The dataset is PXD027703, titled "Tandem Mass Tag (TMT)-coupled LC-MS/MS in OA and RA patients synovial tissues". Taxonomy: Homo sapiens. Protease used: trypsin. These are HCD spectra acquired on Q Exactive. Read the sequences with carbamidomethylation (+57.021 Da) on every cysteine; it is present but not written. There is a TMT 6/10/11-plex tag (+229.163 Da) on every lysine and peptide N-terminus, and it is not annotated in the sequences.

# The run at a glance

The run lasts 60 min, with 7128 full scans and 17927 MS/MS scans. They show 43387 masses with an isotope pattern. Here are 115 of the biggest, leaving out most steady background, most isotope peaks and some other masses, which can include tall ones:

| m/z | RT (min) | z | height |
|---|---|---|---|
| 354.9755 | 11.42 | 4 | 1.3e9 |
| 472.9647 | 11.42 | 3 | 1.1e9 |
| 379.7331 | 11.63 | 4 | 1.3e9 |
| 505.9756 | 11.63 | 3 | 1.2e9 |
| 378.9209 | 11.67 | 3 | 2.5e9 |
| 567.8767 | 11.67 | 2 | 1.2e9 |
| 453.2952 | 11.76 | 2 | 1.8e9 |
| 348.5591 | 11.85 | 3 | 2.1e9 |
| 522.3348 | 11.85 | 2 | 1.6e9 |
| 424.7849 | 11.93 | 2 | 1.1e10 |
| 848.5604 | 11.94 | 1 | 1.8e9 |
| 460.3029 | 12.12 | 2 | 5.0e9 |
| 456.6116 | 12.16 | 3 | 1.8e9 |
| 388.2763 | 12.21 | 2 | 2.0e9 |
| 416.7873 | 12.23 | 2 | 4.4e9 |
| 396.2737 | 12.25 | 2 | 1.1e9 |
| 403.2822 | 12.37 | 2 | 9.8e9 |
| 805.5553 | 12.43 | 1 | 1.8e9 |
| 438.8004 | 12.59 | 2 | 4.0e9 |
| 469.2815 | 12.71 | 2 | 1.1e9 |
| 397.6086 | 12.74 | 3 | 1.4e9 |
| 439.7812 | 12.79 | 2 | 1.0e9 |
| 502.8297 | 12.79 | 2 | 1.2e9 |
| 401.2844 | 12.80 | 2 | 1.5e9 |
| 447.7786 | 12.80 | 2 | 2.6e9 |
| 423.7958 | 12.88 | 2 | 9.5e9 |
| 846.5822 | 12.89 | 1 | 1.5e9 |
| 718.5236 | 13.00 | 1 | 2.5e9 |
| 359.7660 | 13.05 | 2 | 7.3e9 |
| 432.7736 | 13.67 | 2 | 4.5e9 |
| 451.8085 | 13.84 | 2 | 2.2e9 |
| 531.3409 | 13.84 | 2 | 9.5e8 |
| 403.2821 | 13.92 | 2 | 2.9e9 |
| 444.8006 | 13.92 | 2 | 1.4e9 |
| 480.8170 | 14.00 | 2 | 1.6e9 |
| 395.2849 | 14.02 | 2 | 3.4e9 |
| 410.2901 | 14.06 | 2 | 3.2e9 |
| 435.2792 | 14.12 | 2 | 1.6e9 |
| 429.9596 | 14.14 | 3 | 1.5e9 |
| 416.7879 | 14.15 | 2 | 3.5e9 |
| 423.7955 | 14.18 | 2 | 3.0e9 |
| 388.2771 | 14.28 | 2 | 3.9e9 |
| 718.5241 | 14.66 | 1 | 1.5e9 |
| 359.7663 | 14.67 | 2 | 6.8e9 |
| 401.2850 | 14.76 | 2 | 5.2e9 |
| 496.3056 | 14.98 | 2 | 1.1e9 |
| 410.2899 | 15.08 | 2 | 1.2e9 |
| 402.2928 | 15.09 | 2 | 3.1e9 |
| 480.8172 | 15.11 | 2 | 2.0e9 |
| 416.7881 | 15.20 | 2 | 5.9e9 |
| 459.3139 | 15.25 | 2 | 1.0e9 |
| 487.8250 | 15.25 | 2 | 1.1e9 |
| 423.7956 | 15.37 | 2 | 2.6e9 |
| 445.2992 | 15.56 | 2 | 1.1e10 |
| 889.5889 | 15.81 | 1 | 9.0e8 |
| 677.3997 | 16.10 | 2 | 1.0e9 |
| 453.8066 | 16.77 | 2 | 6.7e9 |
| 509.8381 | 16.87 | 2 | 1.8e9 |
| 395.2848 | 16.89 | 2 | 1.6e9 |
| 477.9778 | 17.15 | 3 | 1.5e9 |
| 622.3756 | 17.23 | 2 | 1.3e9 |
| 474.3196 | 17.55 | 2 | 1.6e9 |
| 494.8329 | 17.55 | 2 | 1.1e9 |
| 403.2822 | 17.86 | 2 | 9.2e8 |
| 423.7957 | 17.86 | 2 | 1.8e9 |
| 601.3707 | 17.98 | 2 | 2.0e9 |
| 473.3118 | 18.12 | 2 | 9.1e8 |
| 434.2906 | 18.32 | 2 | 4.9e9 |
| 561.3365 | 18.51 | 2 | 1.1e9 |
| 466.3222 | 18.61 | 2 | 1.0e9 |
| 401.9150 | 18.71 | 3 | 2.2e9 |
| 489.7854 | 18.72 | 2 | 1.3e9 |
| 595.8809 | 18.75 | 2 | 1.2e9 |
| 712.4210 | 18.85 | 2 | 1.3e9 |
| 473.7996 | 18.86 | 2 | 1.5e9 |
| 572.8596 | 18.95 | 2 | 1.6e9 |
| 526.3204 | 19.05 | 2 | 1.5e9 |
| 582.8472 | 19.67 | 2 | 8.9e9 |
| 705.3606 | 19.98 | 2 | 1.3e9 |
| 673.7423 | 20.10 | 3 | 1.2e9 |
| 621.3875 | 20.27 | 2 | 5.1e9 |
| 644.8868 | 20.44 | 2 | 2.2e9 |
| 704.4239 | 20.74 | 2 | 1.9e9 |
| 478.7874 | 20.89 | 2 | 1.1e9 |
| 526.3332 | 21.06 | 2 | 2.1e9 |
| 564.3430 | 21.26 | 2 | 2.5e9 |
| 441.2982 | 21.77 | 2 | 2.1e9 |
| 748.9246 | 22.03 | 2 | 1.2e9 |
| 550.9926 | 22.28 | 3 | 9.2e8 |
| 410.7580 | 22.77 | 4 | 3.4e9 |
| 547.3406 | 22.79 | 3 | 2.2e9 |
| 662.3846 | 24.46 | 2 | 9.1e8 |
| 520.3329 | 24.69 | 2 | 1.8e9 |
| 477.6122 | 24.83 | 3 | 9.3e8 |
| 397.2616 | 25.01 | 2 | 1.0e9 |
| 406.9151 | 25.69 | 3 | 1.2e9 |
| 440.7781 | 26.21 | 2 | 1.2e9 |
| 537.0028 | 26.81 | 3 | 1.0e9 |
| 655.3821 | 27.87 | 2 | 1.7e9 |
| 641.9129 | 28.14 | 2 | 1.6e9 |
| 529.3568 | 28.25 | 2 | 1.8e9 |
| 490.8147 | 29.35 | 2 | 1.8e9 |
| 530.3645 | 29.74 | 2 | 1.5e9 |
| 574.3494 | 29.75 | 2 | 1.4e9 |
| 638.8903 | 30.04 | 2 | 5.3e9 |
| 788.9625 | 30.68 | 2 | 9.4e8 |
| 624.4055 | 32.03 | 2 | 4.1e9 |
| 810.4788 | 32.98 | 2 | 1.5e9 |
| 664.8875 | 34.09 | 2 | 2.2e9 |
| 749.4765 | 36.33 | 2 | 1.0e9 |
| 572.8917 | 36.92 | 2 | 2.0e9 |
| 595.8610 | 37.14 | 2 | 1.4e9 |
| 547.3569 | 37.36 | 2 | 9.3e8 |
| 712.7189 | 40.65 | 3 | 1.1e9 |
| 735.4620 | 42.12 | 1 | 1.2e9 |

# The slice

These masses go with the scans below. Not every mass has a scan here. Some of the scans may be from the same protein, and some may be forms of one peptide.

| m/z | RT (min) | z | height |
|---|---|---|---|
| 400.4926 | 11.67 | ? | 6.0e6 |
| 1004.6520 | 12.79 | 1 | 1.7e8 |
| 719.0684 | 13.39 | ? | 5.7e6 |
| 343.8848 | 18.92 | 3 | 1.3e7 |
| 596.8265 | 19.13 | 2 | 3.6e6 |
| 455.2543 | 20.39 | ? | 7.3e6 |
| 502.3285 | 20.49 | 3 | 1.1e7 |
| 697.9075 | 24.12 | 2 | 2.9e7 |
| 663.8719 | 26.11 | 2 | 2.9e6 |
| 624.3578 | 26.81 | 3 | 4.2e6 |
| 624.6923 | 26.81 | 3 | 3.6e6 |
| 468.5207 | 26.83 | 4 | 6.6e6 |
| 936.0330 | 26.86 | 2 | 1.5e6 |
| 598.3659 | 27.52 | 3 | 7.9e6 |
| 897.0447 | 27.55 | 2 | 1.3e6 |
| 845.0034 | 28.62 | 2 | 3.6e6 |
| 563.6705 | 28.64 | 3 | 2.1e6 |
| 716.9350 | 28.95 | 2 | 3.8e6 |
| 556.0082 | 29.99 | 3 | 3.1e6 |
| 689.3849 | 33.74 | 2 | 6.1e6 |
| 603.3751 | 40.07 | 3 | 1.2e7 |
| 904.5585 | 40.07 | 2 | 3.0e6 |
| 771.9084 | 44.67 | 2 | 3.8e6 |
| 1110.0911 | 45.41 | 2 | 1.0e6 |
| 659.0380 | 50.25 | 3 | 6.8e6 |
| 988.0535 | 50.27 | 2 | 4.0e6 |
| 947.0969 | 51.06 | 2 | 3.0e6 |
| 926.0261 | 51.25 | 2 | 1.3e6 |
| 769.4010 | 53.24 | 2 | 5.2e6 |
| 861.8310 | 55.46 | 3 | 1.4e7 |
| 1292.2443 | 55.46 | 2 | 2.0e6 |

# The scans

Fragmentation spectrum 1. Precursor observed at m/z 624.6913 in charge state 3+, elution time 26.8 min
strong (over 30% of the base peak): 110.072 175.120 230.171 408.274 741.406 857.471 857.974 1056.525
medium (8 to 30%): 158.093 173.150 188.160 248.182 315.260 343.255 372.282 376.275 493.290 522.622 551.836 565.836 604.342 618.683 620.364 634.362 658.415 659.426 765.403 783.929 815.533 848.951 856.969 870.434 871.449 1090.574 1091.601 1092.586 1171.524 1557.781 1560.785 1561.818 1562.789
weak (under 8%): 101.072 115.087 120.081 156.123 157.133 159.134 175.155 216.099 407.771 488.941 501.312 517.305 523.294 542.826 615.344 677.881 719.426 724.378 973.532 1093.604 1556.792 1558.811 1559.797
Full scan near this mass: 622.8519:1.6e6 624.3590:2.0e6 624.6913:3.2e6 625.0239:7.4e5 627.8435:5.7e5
Fragment ions:
175.120 y1
517.305 y4
604.342 y5
741.406 y6
1056.525 y8
343.255 b1
815.533 b3
408.274 b3^2+
501.312 b4^2+
565.836 b5^2+
634.362 b6^2+
677.881 b7^2+
158.093 y1-17
724.378 y6-17
783.929 b9-17^2+
315.260 a1
618.683 parent-17^3+
216.099 SQ internal
101.072 Imm-Q
110.072 Imm-H
230.171 cleaved tag
Potential peptides:
  LKDWEHSQTLR with an M+1 precursor [0.99]

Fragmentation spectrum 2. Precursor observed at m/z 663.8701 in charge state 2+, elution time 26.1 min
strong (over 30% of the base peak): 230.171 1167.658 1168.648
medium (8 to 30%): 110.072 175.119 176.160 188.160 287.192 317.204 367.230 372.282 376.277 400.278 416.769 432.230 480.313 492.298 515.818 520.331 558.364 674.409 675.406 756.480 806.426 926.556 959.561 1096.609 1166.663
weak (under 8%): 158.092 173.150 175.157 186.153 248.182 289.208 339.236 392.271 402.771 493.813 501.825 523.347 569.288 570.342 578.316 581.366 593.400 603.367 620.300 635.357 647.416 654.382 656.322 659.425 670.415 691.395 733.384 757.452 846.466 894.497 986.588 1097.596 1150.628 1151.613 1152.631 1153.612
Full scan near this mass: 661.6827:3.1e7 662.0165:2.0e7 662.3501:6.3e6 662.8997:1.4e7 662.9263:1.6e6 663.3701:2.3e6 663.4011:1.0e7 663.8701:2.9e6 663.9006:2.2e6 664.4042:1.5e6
Fragment ions:
376.277 y1
523.347 y2
670.415 y3
757.452 y4
317.204 b1
432.230 b2
569.288 b3
656.322 b4
289.208 a1
110.072 Imm-H
230.171 cleaved tag
Potential peptides:
  SDHSFFK with an M+1 precursor [0.80]

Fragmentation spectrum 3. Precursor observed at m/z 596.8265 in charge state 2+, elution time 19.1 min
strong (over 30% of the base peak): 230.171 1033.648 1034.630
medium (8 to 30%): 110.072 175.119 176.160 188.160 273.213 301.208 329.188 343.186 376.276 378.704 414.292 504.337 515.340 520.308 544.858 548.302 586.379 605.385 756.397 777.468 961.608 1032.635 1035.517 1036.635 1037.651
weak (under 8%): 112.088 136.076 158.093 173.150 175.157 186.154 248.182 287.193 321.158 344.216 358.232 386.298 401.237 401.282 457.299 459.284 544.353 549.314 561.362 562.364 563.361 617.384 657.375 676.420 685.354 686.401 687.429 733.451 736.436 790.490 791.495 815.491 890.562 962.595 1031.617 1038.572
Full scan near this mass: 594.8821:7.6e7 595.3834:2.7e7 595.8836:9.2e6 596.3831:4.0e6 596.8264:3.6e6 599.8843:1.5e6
Fragment ions:
175.119 y1
287.193 b1
401.237 b2
548.302 b3
343.186 b4^2+
756.397 b5
378.704 b5^2+
158.093 y1-17
321.158 y2-17
520.308 a3
110.072 Imm-H
112.088 Imm-R-17
136.076 Imm-Y
230.171 cleaved tag
Potential peptides:
  GNFHAVYR [0.99]

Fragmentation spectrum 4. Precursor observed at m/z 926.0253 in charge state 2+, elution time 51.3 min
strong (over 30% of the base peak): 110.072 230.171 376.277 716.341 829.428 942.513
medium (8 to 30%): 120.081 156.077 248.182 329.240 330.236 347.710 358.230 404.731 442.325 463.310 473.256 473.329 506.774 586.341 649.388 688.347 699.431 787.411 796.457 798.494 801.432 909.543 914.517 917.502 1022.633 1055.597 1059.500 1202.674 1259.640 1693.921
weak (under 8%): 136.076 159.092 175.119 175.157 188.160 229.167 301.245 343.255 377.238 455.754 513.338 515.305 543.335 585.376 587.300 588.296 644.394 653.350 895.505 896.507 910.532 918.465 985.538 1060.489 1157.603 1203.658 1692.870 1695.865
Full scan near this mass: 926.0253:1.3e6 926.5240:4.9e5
Fragment ions:
376.277 y1
463.310 y2
649.388 y3
796.457 y4
909.543 y5
1022.633 y6
358.230 b1
473.256 b2
587.300 b3
716.341 b4
829.428 b5
942.513 b6
1055.597 b7
1202.674 b8
330.236 a1
688.347 a4
801.432 a5
914.517 a6
120.081 Imm-F
159.092 Imm-W
230.171 cleaved tag
Potential peptides:
  QDNEILIFWSK [0.99]

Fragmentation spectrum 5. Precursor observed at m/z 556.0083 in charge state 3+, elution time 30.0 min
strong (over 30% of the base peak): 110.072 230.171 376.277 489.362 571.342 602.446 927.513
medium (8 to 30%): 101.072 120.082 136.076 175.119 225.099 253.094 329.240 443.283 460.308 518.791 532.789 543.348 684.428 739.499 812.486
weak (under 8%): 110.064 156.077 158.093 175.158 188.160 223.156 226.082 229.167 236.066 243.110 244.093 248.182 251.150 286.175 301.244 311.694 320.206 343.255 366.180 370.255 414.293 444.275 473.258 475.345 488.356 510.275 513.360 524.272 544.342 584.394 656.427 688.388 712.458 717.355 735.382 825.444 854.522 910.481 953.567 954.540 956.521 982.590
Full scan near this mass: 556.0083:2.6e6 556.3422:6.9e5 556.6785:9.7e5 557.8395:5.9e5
Fragment ions:
376.277 y1
489.362 y2
602.446 y3
739.499 y4
370.255 y4^2+
982.590 y6
329.240 b1
443.283 b2
571.342 b3
684.428 b4
812.486 b5
927.513 b6
532.789 b7^2+
910.481 b6-17
524.272 b7-17^2+
301.244 a1
543.348 a3
656.427 a4
223.156 HL-28 internal
225.099 DH-28 internal
243.110 NQ internal
244.093 QD internal
251.150 HL internal
253.094 DH internal
366.180 DHL internal
101.072 Imm-Q
110.072 Imm-H
230.171 cleaved tag
Potential peptides:
  VNQIQDHLLK [0.99]

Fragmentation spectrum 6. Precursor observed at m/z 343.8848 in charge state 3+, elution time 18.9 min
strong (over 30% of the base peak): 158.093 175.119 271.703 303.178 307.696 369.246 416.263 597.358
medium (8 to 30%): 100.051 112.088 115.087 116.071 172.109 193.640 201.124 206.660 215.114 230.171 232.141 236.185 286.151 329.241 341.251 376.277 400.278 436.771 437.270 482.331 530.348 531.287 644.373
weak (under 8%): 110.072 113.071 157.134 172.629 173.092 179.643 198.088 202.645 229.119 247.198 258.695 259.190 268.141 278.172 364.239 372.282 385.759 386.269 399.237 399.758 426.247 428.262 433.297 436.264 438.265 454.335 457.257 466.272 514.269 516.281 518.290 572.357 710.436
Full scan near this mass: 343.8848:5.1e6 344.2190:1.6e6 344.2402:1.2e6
Fragment ions:
175.119 y1
232.141 y2
303.178 y3
416.263 y4
531.287 y5
644.373 y6
386.269 b1
193.640 b1^2+
307.696 b3^2+
364.239 b4^2+
399.758 b5^2+
158.093 y1-17
215.114 y2-17
286.151 y3-17
399.237 y4-17
514.269 y5-17
482.331 b2-17
597.358 b3-17
710.436 b4-17
201.124 LD-28 internal
229.119 LD internal
112.088 Imm-R-17
230.171 cleaved tag
Potential peptides:
  RLDLAGR [0.55]
  RLDIAGR [0.30]
  RIDIAGR [0.10]
The sequence fits with Ile and with Leu.

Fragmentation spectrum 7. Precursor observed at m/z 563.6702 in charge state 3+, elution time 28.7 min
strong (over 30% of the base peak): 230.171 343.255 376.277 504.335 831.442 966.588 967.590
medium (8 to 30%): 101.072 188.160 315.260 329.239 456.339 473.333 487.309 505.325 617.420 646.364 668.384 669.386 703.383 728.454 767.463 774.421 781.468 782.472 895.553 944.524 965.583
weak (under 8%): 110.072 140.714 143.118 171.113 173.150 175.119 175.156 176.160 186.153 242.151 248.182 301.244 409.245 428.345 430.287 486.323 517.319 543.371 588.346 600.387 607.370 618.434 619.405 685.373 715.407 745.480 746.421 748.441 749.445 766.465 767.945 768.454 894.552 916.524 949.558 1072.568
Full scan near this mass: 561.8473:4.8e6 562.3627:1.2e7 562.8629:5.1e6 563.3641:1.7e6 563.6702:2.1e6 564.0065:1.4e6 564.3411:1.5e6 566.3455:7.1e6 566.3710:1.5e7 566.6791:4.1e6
Fragment ions:
376.277 y1
504.335 y2
617.420 y3
745.480 y4
329.239 b1
430.287 b2
517.319 b3
646.364 b4
703.383 b5
774.421 b6
831.442 b7
944.524 b8
486.323 y2-18
487.309 y2-17
728.454 y4-17
685.373 b5-18
301.244 a1
242.151 AGL internal
101.072 Imm-Q
230.171 cleaved tag
Potential peptides:
  VTSEGAGLQLQK [0.99]

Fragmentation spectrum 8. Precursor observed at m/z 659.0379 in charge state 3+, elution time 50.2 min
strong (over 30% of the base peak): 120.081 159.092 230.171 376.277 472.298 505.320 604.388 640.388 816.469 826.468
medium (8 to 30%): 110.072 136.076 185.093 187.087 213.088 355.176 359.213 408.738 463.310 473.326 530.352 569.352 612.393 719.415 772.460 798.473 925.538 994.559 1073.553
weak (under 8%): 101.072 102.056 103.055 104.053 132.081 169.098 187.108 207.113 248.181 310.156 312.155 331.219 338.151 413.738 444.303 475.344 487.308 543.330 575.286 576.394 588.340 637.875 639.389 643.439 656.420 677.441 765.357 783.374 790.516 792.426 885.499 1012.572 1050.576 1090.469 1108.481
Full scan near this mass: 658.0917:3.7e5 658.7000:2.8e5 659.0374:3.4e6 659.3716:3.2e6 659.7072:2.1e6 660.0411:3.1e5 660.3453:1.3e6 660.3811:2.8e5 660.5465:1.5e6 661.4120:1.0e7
Fragment ions:
376.277 y1
505.320 y2
604.388 y3
719.415 y4
816.469 y5
408.738 y5^2+
1050.576 y7
359.213 b1
472.298 b2
569.352 b3
640.388 b4
826.468 b5
925.538 b6
1012.572 b7
487.308 y2-18
994.559 b7-18
331.219 a1
444.303 a2
612.393 a4
798.473 a5
169.098 PA internal
185.093 PD-28 internal
187.108 VS internal
213.088 PD internal
312.155 PDV internal
355.176 PAW internal
102.056 Imm-E
120.081 Imm-F
159.092 Imm-W
230.171 cleaved tag
Potential peptides:
  ELPAWVSFPDVEK [0.99]

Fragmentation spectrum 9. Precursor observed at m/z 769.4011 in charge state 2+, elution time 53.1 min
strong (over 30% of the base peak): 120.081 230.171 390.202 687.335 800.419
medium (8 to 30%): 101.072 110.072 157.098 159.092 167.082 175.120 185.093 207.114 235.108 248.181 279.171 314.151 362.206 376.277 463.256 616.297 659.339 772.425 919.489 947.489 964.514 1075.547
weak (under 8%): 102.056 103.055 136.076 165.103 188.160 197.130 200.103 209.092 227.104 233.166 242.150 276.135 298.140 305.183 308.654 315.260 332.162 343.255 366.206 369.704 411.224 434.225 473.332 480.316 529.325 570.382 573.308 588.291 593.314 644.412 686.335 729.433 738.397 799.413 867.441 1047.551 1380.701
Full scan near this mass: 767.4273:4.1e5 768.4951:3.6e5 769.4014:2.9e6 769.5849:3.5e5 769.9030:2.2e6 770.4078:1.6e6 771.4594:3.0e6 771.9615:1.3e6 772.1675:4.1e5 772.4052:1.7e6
Fragment ions:
279.171 y2
366.206 y3
463.256 y4
390.202 b1
616.297 b3
687.335 b4
800.419 b5
947.489 b6
1075.547 b7
573.308 y5-18
362.206 a1
659.339 a4
772.425 a5
919.489 a6
1047.551 a7
157.098 PS-28 internal
167.082 PS-18 internal
185.093 PS internal
207.114 SF-28 internal
209.092 PE-18 internal
227.104 PE internal
235.108 SF internal
276.135 FQ internal
298.140 PEA internal
314.151 PSF-18 internal
332.162 PSF internal
411.224 PEAL internal
101.072 Imm-Q
102.056 Imm-E
120.081 Imm-F
230.171 cleaved tag
Potential peptides:
  CPEALFQPSFL [0.60]
  CPEAIFQPSFL [0.35]
The sequence fits with Ile and with Leu.

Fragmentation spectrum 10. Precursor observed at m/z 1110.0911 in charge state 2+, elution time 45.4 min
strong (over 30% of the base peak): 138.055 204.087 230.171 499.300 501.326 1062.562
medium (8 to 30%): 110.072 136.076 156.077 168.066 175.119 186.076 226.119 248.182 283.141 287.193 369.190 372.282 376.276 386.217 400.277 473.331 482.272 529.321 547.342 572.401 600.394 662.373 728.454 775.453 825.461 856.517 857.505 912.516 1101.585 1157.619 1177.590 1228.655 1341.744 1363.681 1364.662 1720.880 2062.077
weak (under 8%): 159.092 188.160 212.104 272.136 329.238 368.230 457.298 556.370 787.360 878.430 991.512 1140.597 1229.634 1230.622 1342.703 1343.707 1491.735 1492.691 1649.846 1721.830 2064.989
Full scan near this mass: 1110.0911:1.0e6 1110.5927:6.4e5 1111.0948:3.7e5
Fragment ions:
175.119 y1
386.217 y3
499.300 y4
1062.562 y9
1177.590 y10
1363.681 y11
1491.735 y12
287.193 b1
400.277 b2
501.326 b3
600.394 b4
728.454 b5
856.517 b6
1157.619 b8
1228.655 b9
1341.744 b10
1720.880 b13
272.136 y2-17
369.190 y3-17
482.272 y4-17
1140.597 b8-17
372.282 a2
473.331 a3
572.401 a4
1101.585 parent-17^2+
212.104 PN internal
136.076 Imm-Y
159.092 Imm-W
230.171 cleaved tag
Potential peptides:
  GLTVQQWDALYTDLPNR [0.99]

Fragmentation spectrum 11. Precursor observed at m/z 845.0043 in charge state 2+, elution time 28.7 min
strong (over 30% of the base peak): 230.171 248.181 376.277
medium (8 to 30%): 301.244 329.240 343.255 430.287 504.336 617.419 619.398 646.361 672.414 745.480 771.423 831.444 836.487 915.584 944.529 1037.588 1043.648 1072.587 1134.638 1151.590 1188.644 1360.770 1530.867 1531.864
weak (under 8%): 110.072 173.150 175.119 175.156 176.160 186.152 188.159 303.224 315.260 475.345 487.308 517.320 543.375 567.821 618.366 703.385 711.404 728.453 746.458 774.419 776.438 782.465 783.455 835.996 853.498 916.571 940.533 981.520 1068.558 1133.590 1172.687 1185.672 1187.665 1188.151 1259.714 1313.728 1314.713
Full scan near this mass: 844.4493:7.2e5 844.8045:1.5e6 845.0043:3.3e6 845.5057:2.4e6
Same neutral mass as scan 7, in a different charge state and at about the same time. Shared peaks include scan 7's b5, b6, b7, b8, y1, y2, y3 and y4.
Fragment ions:
376.277 y1
504.336 y2
617.419 y3
745.480 y4
915.584 y6
1043.648 y8
1172.687 y9
1259.714 y10
1360.770 y11
329.240 b1
430.287 b2
517.320 b3
646.361 b4
703.385 b5
774.419 b6
831.444 b7
944.529 b8
1072.587 b9
1185.672 b10
1313.728 b11
487.308 y2-17
728.453 y4-17
301.244 a1
618.366 a4
835.996 parent-18^2+
836.487 parent-17^2+
230.171 cleaved tag
Potential peptides:
  VTSEGAGLQLQK [0.99]

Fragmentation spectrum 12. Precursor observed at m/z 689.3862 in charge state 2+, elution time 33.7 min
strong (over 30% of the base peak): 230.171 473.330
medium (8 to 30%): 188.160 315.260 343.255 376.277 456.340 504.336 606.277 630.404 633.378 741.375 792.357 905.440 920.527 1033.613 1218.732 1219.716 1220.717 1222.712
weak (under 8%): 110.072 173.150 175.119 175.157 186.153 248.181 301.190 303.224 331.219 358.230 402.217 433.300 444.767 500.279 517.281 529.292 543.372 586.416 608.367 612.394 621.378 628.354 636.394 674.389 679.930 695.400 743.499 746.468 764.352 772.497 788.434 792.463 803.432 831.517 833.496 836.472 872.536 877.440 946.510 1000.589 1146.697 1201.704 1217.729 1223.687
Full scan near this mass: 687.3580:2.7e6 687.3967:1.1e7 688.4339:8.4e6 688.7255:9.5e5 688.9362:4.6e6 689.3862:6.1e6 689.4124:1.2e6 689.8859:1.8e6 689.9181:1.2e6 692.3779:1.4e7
Fragment ions:
376.277 y1
473.330 y2
586.416 y3
772.497 y4
331.219 b1
606.277 b3
792.357 b4
905.440 b5
303.224 a1
230.171 cleaved tag
Potential peptides:
  TCDWLPK [0.95]

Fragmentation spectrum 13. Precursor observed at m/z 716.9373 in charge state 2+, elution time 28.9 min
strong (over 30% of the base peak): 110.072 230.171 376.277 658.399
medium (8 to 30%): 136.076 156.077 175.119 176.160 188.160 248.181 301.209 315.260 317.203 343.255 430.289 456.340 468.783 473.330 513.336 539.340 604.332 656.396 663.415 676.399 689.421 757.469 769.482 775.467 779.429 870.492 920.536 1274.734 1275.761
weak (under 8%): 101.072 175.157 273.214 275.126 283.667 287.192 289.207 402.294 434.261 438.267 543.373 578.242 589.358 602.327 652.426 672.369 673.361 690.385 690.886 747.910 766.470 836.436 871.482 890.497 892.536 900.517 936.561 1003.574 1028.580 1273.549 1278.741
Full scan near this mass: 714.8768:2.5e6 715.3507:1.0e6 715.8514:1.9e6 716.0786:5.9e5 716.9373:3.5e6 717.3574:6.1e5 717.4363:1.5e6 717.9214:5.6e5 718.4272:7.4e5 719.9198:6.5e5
Fragment ions:
376.277 y1
513.336 y2
676.399 y3
775.467 y4
890.497 y5
1003.574 y6
317.203 b1
430.289 b2
543.373 b3
658.399 b4
757.469 b5
920.536 b6
289.207 a1
402.294 a2
892.536 a6
110.072 Imm-H
136.076 Imm-Y
230.171 cleaved tag
Potential peptides:
  SIIDVYHK [0.99]

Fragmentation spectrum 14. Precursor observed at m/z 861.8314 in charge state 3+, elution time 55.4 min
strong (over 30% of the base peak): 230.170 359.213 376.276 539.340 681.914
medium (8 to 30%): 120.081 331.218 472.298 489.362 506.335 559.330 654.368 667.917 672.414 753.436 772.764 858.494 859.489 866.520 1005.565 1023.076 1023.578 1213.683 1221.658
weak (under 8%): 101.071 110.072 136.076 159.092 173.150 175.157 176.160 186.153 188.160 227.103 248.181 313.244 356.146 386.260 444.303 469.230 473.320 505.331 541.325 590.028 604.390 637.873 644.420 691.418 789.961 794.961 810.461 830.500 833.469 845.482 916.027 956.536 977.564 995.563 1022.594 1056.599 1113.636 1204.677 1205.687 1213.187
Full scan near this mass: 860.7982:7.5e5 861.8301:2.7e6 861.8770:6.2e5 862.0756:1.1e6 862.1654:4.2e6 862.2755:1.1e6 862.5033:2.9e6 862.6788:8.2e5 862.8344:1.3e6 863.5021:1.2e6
Fragment ions:
376.276 y1
539.340 y2
654.368 y3
753.436 y4
866.520 y5
995.563 y6
1221.658 y8
789.961 y9^2+
956.536 y11^2+
1056.599 y13^2+
359.213 b1
472.298 b2
559.330 b3
672.414 b4
858.494 b5
1005.565 b6
681.914 b7^2+
794.961 b9^2+
859.489 b10^2+
916.027 b11^2+
1023.076 b13^2+
541.325 b3-18
331.218 a1
444.303 a2
644.420 a4
830.500 a5
977.564 a6
227.103 PE internal
356.146 PEE internal
469.230 PEEL internal
505.331 FK internal
691.418 WFK internal
120.081 Imm-F
136.076 Imm-Y
159.092 Imm-W
230.170 cleaved tag
1023.578 b13^2+ isotope
Potential peptides:
  EISLWFKPEELVDYK [0.99]

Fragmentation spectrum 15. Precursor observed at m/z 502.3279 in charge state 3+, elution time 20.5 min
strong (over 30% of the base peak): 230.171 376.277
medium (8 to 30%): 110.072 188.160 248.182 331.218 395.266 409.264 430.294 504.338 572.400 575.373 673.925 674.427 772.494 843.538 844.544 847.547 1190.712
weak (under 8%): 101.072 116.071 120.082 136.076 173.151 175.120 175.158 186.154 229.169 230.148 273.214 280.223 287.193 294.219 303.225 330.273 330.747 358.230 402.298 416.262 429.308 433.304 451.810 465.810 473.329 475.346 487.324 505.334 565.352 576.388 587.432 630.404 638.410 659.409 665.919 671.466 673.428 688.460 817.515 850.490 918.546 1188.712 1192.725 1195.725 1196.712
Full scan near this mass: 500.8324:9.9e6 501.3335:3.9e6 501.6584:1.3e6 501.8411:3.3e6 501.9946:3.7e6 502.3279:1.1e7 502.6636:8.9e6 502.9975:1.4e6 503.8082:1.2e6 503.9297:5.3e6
Fragment ions:
376.277 y1
504.338 y2
575.373 y3
688.460 y4
918.546 y6
587.432 b1
294.219 b1^2+
817.515 b3
409.264 b3^2+
465.810 b4^2+
565.352 b6^2+
101.072 Imm-Q
230.171 cleaved tag
Potential peptides:
  KTELAQK [0.98]

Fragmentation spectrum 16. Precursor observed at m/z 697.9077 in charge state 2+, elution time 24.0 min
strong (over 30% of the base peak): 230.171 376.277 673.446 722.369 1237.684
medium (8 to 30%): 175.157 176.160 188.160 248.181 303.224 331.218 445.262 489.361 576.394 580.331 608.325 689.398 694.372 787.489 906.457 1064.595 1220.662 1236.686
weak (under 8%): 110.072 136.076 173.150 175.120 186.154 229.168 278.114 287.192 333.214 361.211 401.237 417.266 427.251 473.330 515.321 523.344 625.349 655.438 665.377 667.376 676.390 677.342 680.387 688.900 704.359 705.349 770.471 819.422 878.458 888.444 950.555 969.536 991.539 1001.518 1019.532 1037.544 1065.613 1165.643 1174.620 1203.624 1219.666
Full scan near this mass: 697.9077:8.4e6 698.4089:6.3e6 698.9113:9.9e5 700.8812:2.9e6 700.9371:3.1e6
Fragment ions:
376.277 y1
489.361 y2
576.394 y3
673.446 y4
787.489 y5
950.555 y6
1064.595 y7
331.218 b1
445.262 b2
608.325 b3
722.369 b4
819.422 b5
906.457 b6
1019.532 b7
655.438 y4-18
427.251 b2-18
704.359 b4-18
705.349 b4-17
888.444 b6-18
1001.518 b7-18
303.224 a1
417.266 a2
580.331 a3
694.372 a4
878.458 a6
991.539 a7
688.900 parent-18^2+
689.398 parent-17^2+
278.114 NY internal
136.076 Imm-Y
230.171 cleaved tag
Potential peptides:
  TNYNPSLK [0.99]

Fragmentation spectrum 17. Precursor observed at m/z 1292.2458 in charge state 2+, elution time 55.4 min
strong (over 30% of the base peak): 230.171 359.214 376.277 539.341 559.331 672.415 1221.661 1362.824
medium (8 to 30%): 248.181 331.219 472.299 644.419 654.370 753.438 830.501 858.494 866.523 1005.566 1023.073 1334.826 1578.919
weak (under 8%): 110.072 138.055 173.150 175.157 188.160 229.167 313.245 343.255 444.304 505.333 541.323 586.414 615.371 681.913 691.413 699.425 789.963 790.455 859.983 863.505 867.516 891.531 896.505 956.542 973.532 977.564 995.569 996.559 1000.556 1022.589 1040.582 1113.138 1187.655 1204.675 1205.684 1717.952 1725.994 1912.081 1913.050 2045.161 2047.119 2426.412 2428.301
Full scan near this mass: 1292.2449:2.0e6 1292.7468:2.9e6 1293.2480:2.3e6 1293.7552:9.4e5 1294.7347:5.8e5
Same neutral mass as scan 14, at another charge and at about the same time. Shared peaks include scan 14's y2, y3, y4, y5, y6, y8, y9^2+ and y11^2+.
Fragment ions:
376.277 y1
539.341 y2
654.370 y3
753.438 y4
866.523 y5
995.569 y6
1221.661 y8
1578.919 y9
789.963 y9^2+
1725.994 y10
863.505 y10^2+
1912.081 y11
956.542 y11^2+
1113.138 y14^2+
359.214 b1
472.299 b2
559.331 b3
672.415 b4
858.494 b5
1005.566 b6
1362.824 b7
681.913 b7^2+
1717.952 b10
2045.161 b13
1023.073 b13^2+
977.564 y6-18
541.323 b3-18
331.219 a1
444.304 a2
644.419 a4
830.501 a5
1334.826 a7
505.333 FK internal
691.413 WFK internal
230.171 cleaved tag
Potential peptides:
  EISLWFKPEELVDYK [0.99]

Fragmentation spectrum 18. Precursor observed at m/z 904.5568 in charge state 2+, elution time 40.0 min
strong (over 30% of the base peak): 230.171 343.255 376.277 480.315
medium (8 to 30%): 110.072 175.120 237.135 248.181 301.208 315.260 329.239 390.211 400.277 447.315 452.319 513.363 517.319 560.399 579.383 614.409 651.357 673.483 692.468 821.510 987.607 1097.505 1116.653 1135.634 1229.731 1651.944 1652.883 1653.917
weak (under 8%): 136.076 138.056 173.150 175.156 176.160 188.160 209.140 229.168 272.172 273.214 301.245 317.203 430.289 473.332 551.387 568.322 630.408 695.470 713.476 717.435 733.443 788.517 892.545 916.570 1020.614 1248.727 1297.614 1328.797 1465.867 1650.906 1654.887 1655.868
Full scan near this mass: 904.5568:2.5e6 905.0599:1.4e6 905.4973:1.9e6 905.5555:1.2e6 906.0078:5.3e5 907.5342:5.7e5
Fragment ions:
376.277 y1
447.315 y2
560.399 y3
673.483 y4
788.517 y5
916.570 y6
987.607 y7
1116.653 y8
1229.731 y9
1328.797 y10
1465.867 y11
343.255 b1
480.315 b2
579.383 b3
692.468 b4
821.510 b5
892.545 b6
1020.614 b7
1135.634 b8
568.322 b8^2+
1248.727 b9
430.289 y2-17
315.260 a1
452.319 a2
551.387 a3
209.140 HV-28 internal
237.135 HV internal
110.072 Imm-H
230.171 cleaved tag
Potential peptides:
  IHVLEAQDLIAK [0.99]

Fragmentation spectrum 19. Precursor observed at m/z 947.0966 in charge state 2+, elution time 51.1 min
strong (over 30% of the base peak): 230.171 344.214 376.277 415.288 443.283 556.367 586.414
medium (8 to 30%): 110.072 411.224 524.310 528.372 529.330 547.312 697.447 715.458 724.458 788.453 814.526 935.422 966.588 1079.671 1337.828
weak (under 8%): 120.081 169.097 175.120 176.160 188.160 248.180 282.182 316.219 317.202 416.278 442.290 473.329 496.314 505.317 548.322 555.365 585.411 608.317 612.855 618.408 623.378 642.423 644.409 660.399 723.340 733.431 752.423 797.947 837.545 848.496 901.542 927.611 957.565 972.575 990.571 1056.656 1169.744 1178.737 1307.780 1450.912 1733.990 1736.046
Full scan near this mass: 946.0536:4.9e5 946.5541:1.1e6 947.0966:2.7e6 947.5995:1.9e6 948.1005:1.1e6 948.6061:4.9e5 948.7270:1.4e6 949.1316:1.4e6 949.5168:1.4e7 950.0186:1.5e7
Fragment ions:
376.277 y1
586.414 y3
715.458 y4
814.526 y5
927.611 y6
1056.656 y7
1169.744 y8
1337.828 y10
1450.912 y11
344.214 b1
443.283 b2
556.367 b3
724.458 b5
837.545 b6
966.588 b7
1079.671 b8
1178.737 b9
1307.780 b10
697.447 y4-18
316.219 a1
415.288 a2
528.372 a3
169.097 PA internal
282.182 IPA internal
411.224 PALE internal
524.310 PALEL internal
623.378 PALELV internal
230.171 cleaved tag
Potential peptides:
  NVIPALELVEPIK [0.99]
Apparently also in the isolation window: SVMLQIAATELEK [z=2] - y2 505.317, b3 547.312, y3 618.408, b4 660.399, b5 788.453, y5 848.496, b6 901.542, b7 972.575, y7 990.571

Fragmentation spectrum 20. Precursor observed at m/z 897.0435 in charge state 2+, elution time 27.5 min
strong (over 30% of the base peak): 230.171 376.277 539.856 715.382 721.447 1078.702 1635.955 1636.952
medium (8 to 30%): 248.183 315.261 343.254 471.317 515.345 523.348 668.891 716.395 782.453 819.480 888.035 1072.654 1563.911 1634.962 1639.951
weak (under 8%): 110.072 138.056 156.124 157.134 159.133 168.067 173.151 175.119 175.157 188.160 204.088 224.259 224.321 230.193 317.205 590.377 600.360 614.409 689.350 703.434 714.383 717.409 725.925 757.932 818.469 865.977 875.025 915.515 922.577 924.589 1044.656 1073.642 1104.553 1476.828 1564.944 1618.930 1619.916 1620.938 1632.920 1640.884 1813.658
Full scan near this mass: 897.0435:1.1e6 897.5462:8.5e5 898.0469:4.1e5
Fragment ions:
376.277 y1
523.348 y2
721.447 y4
1078.702 y5
539.856 y5^2+
725.925 y8^2+
343.254 b1
471.317 b2
600.360 b3
715.382 b4
1072.654 b5
703.434 y4-18
717.409 y8-17^2+
315.261 a1
1044.656 a5
888.035 parent-18^2+
230.171 cleaved tag
Potential peptides:
  LQEDKPTFK [0.99]

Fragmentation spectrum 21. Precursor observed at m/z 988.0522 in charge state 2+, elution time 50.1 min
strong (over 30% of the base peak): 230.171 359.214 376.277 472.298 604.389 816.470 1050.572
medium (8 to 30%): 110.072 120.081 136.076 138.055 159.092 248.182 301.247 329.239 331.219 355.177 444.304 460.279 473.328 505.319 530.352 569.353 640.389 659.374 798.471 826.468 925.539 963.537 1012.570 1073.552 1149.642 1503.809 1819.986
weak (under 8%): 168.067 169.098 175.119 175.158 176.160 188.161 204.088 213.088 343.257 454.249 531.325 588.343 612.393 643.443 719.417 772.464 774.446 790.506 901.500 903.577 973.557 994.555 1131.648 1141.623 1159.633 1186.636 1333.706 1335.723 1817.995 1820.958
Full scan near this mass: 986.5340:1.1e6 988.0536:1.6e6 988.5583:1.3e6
The same neutral mass as scan 8, in a different charge state and at about the same time. The peaks in common include scan 8's b6, b7, y1, y2, y3, y4, y5 and y7.
Fragment ions:
376.277 y1
505.319 y2
604.389 y3
719.417 y4
816.470 y5
963.537 y6
1050.572 y7
1149.642 y8
1335.723 y9
1503.809 y11
359.214 b1
472.298 b2
569.353 b3
640.389 b4
826.468 b5
925.539 b6
1012.570 b7
1159.633 b8
994.555 b7-18
1141.623 b8-18
331.219 a1
444.304 a2
612.393 a4
798.471 a5
1131.648 a8
169.098 PA internal
213.088 PD internal
355.177 PAW internal
454.249 PAWV internal
120.081 Imm-F
159.092 Imm-W
230.171 cleaved tag
Potential peptides:
  ELPAWVSFPDVEK [0.99]

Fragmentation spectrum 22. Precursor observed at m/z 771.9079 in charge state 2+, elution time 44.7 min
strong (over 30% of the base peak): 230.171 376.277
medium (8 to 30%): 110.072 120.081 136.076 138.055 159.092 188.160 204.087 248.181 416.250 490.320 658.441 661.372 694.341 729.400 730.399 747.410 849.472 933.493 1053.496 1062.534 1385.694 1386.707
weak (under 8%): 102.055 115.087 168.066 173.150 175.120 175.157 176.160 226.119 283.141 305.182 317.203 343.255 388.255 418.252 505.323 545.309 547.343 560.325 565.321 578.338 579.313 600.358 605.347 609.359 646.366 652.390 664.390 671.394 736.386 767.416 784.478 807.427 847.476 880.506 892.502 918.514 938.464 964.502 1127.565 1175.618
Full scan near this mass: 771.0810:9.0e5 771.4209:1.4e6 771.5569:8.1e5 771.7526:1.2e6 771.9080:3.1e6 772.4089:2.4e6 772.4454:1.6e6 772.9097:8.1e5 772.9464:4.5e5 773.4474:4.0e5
Fragment ions:
376.277 y1
490.320 y2
605.347 y3
736.386 y4
849.472 y5
964.502 y6
1127.565 y7
416.250 b1
579.313 b2
694.341 b3
807.427 b4
938.464 b5
1053.496 b6
388.255 a1
136.076 Imm-Y
159.092 Imm-W
230.171 cleaved tag
Potential peptides:
  WYDLMDNK [0.99]
Apparently also in the isolation window: STFVLDEFK [z=2] - b2 418.252, b3 565.321, y3 652.390, b4 664.390, y4 767.416, y5 880.506, b6 892.502

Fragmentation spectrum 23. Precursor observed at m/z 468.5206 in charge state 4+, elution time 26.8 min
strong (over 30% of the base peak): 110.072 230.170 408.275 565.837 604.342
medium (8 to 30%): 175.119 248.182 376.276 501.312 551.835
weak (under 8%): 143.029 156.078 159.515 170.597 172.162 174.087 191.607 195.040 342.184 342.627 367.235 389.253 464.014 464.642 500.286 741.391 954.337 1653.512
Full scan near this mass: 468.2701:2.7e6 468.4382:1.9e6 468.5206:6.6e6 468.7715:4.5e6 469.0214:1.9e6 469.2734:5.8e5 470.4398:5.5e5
Fragment ions:
175.119 y1
389.253 y3
604.342 y5
741.391 y6
408.275 b3^2+
501.312 b4^2+
565.837 b5^2+
500.286 y4-17
464.014 parent-18^4+
110.072 Imm-H
230.170 cleaved tag
Potential peptides:
  LKDWEHSQTLR [0.99]

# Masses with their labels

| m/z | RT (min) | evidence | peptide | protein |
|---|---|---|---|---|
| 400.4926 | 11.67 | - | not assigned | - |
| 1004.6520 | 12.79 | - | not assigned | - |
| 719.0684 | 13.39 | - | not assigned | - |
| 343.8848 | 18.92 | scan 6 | RLDLAGR (I or L uncertain) | ACTG1 (or a close relative) |
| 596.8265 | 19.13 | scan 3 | GNFHAVYR | S100A8 |
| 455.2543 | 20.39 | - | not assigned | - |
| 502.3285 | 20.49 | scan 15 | KTELAQK | IST1 (or a close relative) |
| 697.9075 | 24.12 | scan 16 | TNYNPSLK | IGHV4-4 (or a close relative) |
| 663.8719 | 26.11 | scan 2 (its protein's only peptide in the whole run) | SDHSFFK with an M+1 precursor (uncertain) | HLA-DQA1 (or a close relative), if the peptide is right (rests on one peptide) |
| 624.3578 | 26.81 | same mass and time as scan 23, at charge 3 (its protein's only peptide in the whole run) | LKDWEHSQTLR | MSR1 (rests on one peptide) |
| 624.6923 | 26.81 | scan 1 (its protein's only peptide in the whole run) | LKDWEHSQTLR with an M+1 precursor | MSR1 (rests on one peptide) |
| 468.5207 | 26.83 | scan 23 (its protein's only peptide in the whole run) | LKDWEHSQTLR | MSR1 (rests on one peptide) |
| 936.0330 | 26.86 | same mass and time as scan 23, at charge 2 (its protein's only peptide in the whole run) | LKDWEHSQTLR | MSR1 (rests on one peptide) |
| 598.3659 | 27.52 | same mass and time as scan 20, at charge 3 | LQEDKPTFK | CALD1 |
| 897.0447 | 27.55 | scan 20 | LQEDKPTFK | CALD1 |
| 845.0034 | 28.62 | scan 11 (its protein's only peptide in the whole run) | VTSEGAGLQLQK | GAA (rests on one peptide) |
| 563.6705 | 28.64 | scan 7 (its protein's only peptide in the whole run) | VTSEGAGLQLQK | GAA (rests on one peptide) |
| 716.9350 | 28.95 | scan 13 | SIIDVYHK | S100A8 |
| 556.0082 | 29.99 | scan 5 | VNQIQDHLLK | TBC1D5 |
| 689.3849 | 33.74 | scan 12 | TCDWLPK | PSAP |
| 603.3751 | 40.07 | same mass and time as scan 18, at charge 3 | IHVLEAQDLIAK | ESYT1 |
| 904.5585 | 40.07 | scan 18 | IHVLEAQDLIAK | ESYT1 |
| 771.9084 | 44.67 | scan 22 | WYDLMDNK | ESYT1 |
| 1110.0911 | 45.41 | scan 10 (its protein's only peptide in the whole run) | GLTVQQWDALYTDLPNR | PGM3 (rests on one peptide) |
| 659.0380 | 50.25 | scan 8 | ELPAWVSFPDVEK | ESYT1 |
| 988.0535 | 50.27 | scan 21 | ELPAWVSFPDVEK | ESYT1 |
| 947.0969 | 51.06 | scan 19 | NVIPALELVEPIK | PSAP |
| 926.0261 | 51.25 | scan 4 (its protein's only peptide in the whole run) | QDNEILIFWSK | CRP (rests on one peptide) |
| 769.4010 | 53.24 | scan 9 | CPEALFQPSFL (I or L uncertain) | ACTG1 (or a close relative) |
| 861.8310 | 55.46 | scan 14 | EISLWFKPEELVDYK | NME2 |
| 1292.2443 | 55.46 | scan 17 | EISLWFKPEELVDYK | NME2 |

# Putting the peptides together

- Scans 3 and 13: 2 peptides of Protein S100-A8 (S100A8, P05109). These scans cover residues 11-18 and 24-31 of its 93 residues.
- Scans 6 and 9: 2 peptides of Actin, cytoplasmic 2 (ACTG1, P63261). These scans cover residues 177-183 and 257-267 of its 375 residues. Each could also come from a close relative.
- Scans 8, 18, 21 and 22: 3 peptides of Extended synaptotagmin-1 (ESYT1, Q9BSJ8). These scans cover residues 126-138, 651-662 and 1092-1099 of its 1104 residues.
- Scans 12 and 19: 2 peptides of Prosaposin (PSAP, P07602). These scans cover residues 93-99 and 291-303 of its 524 residues.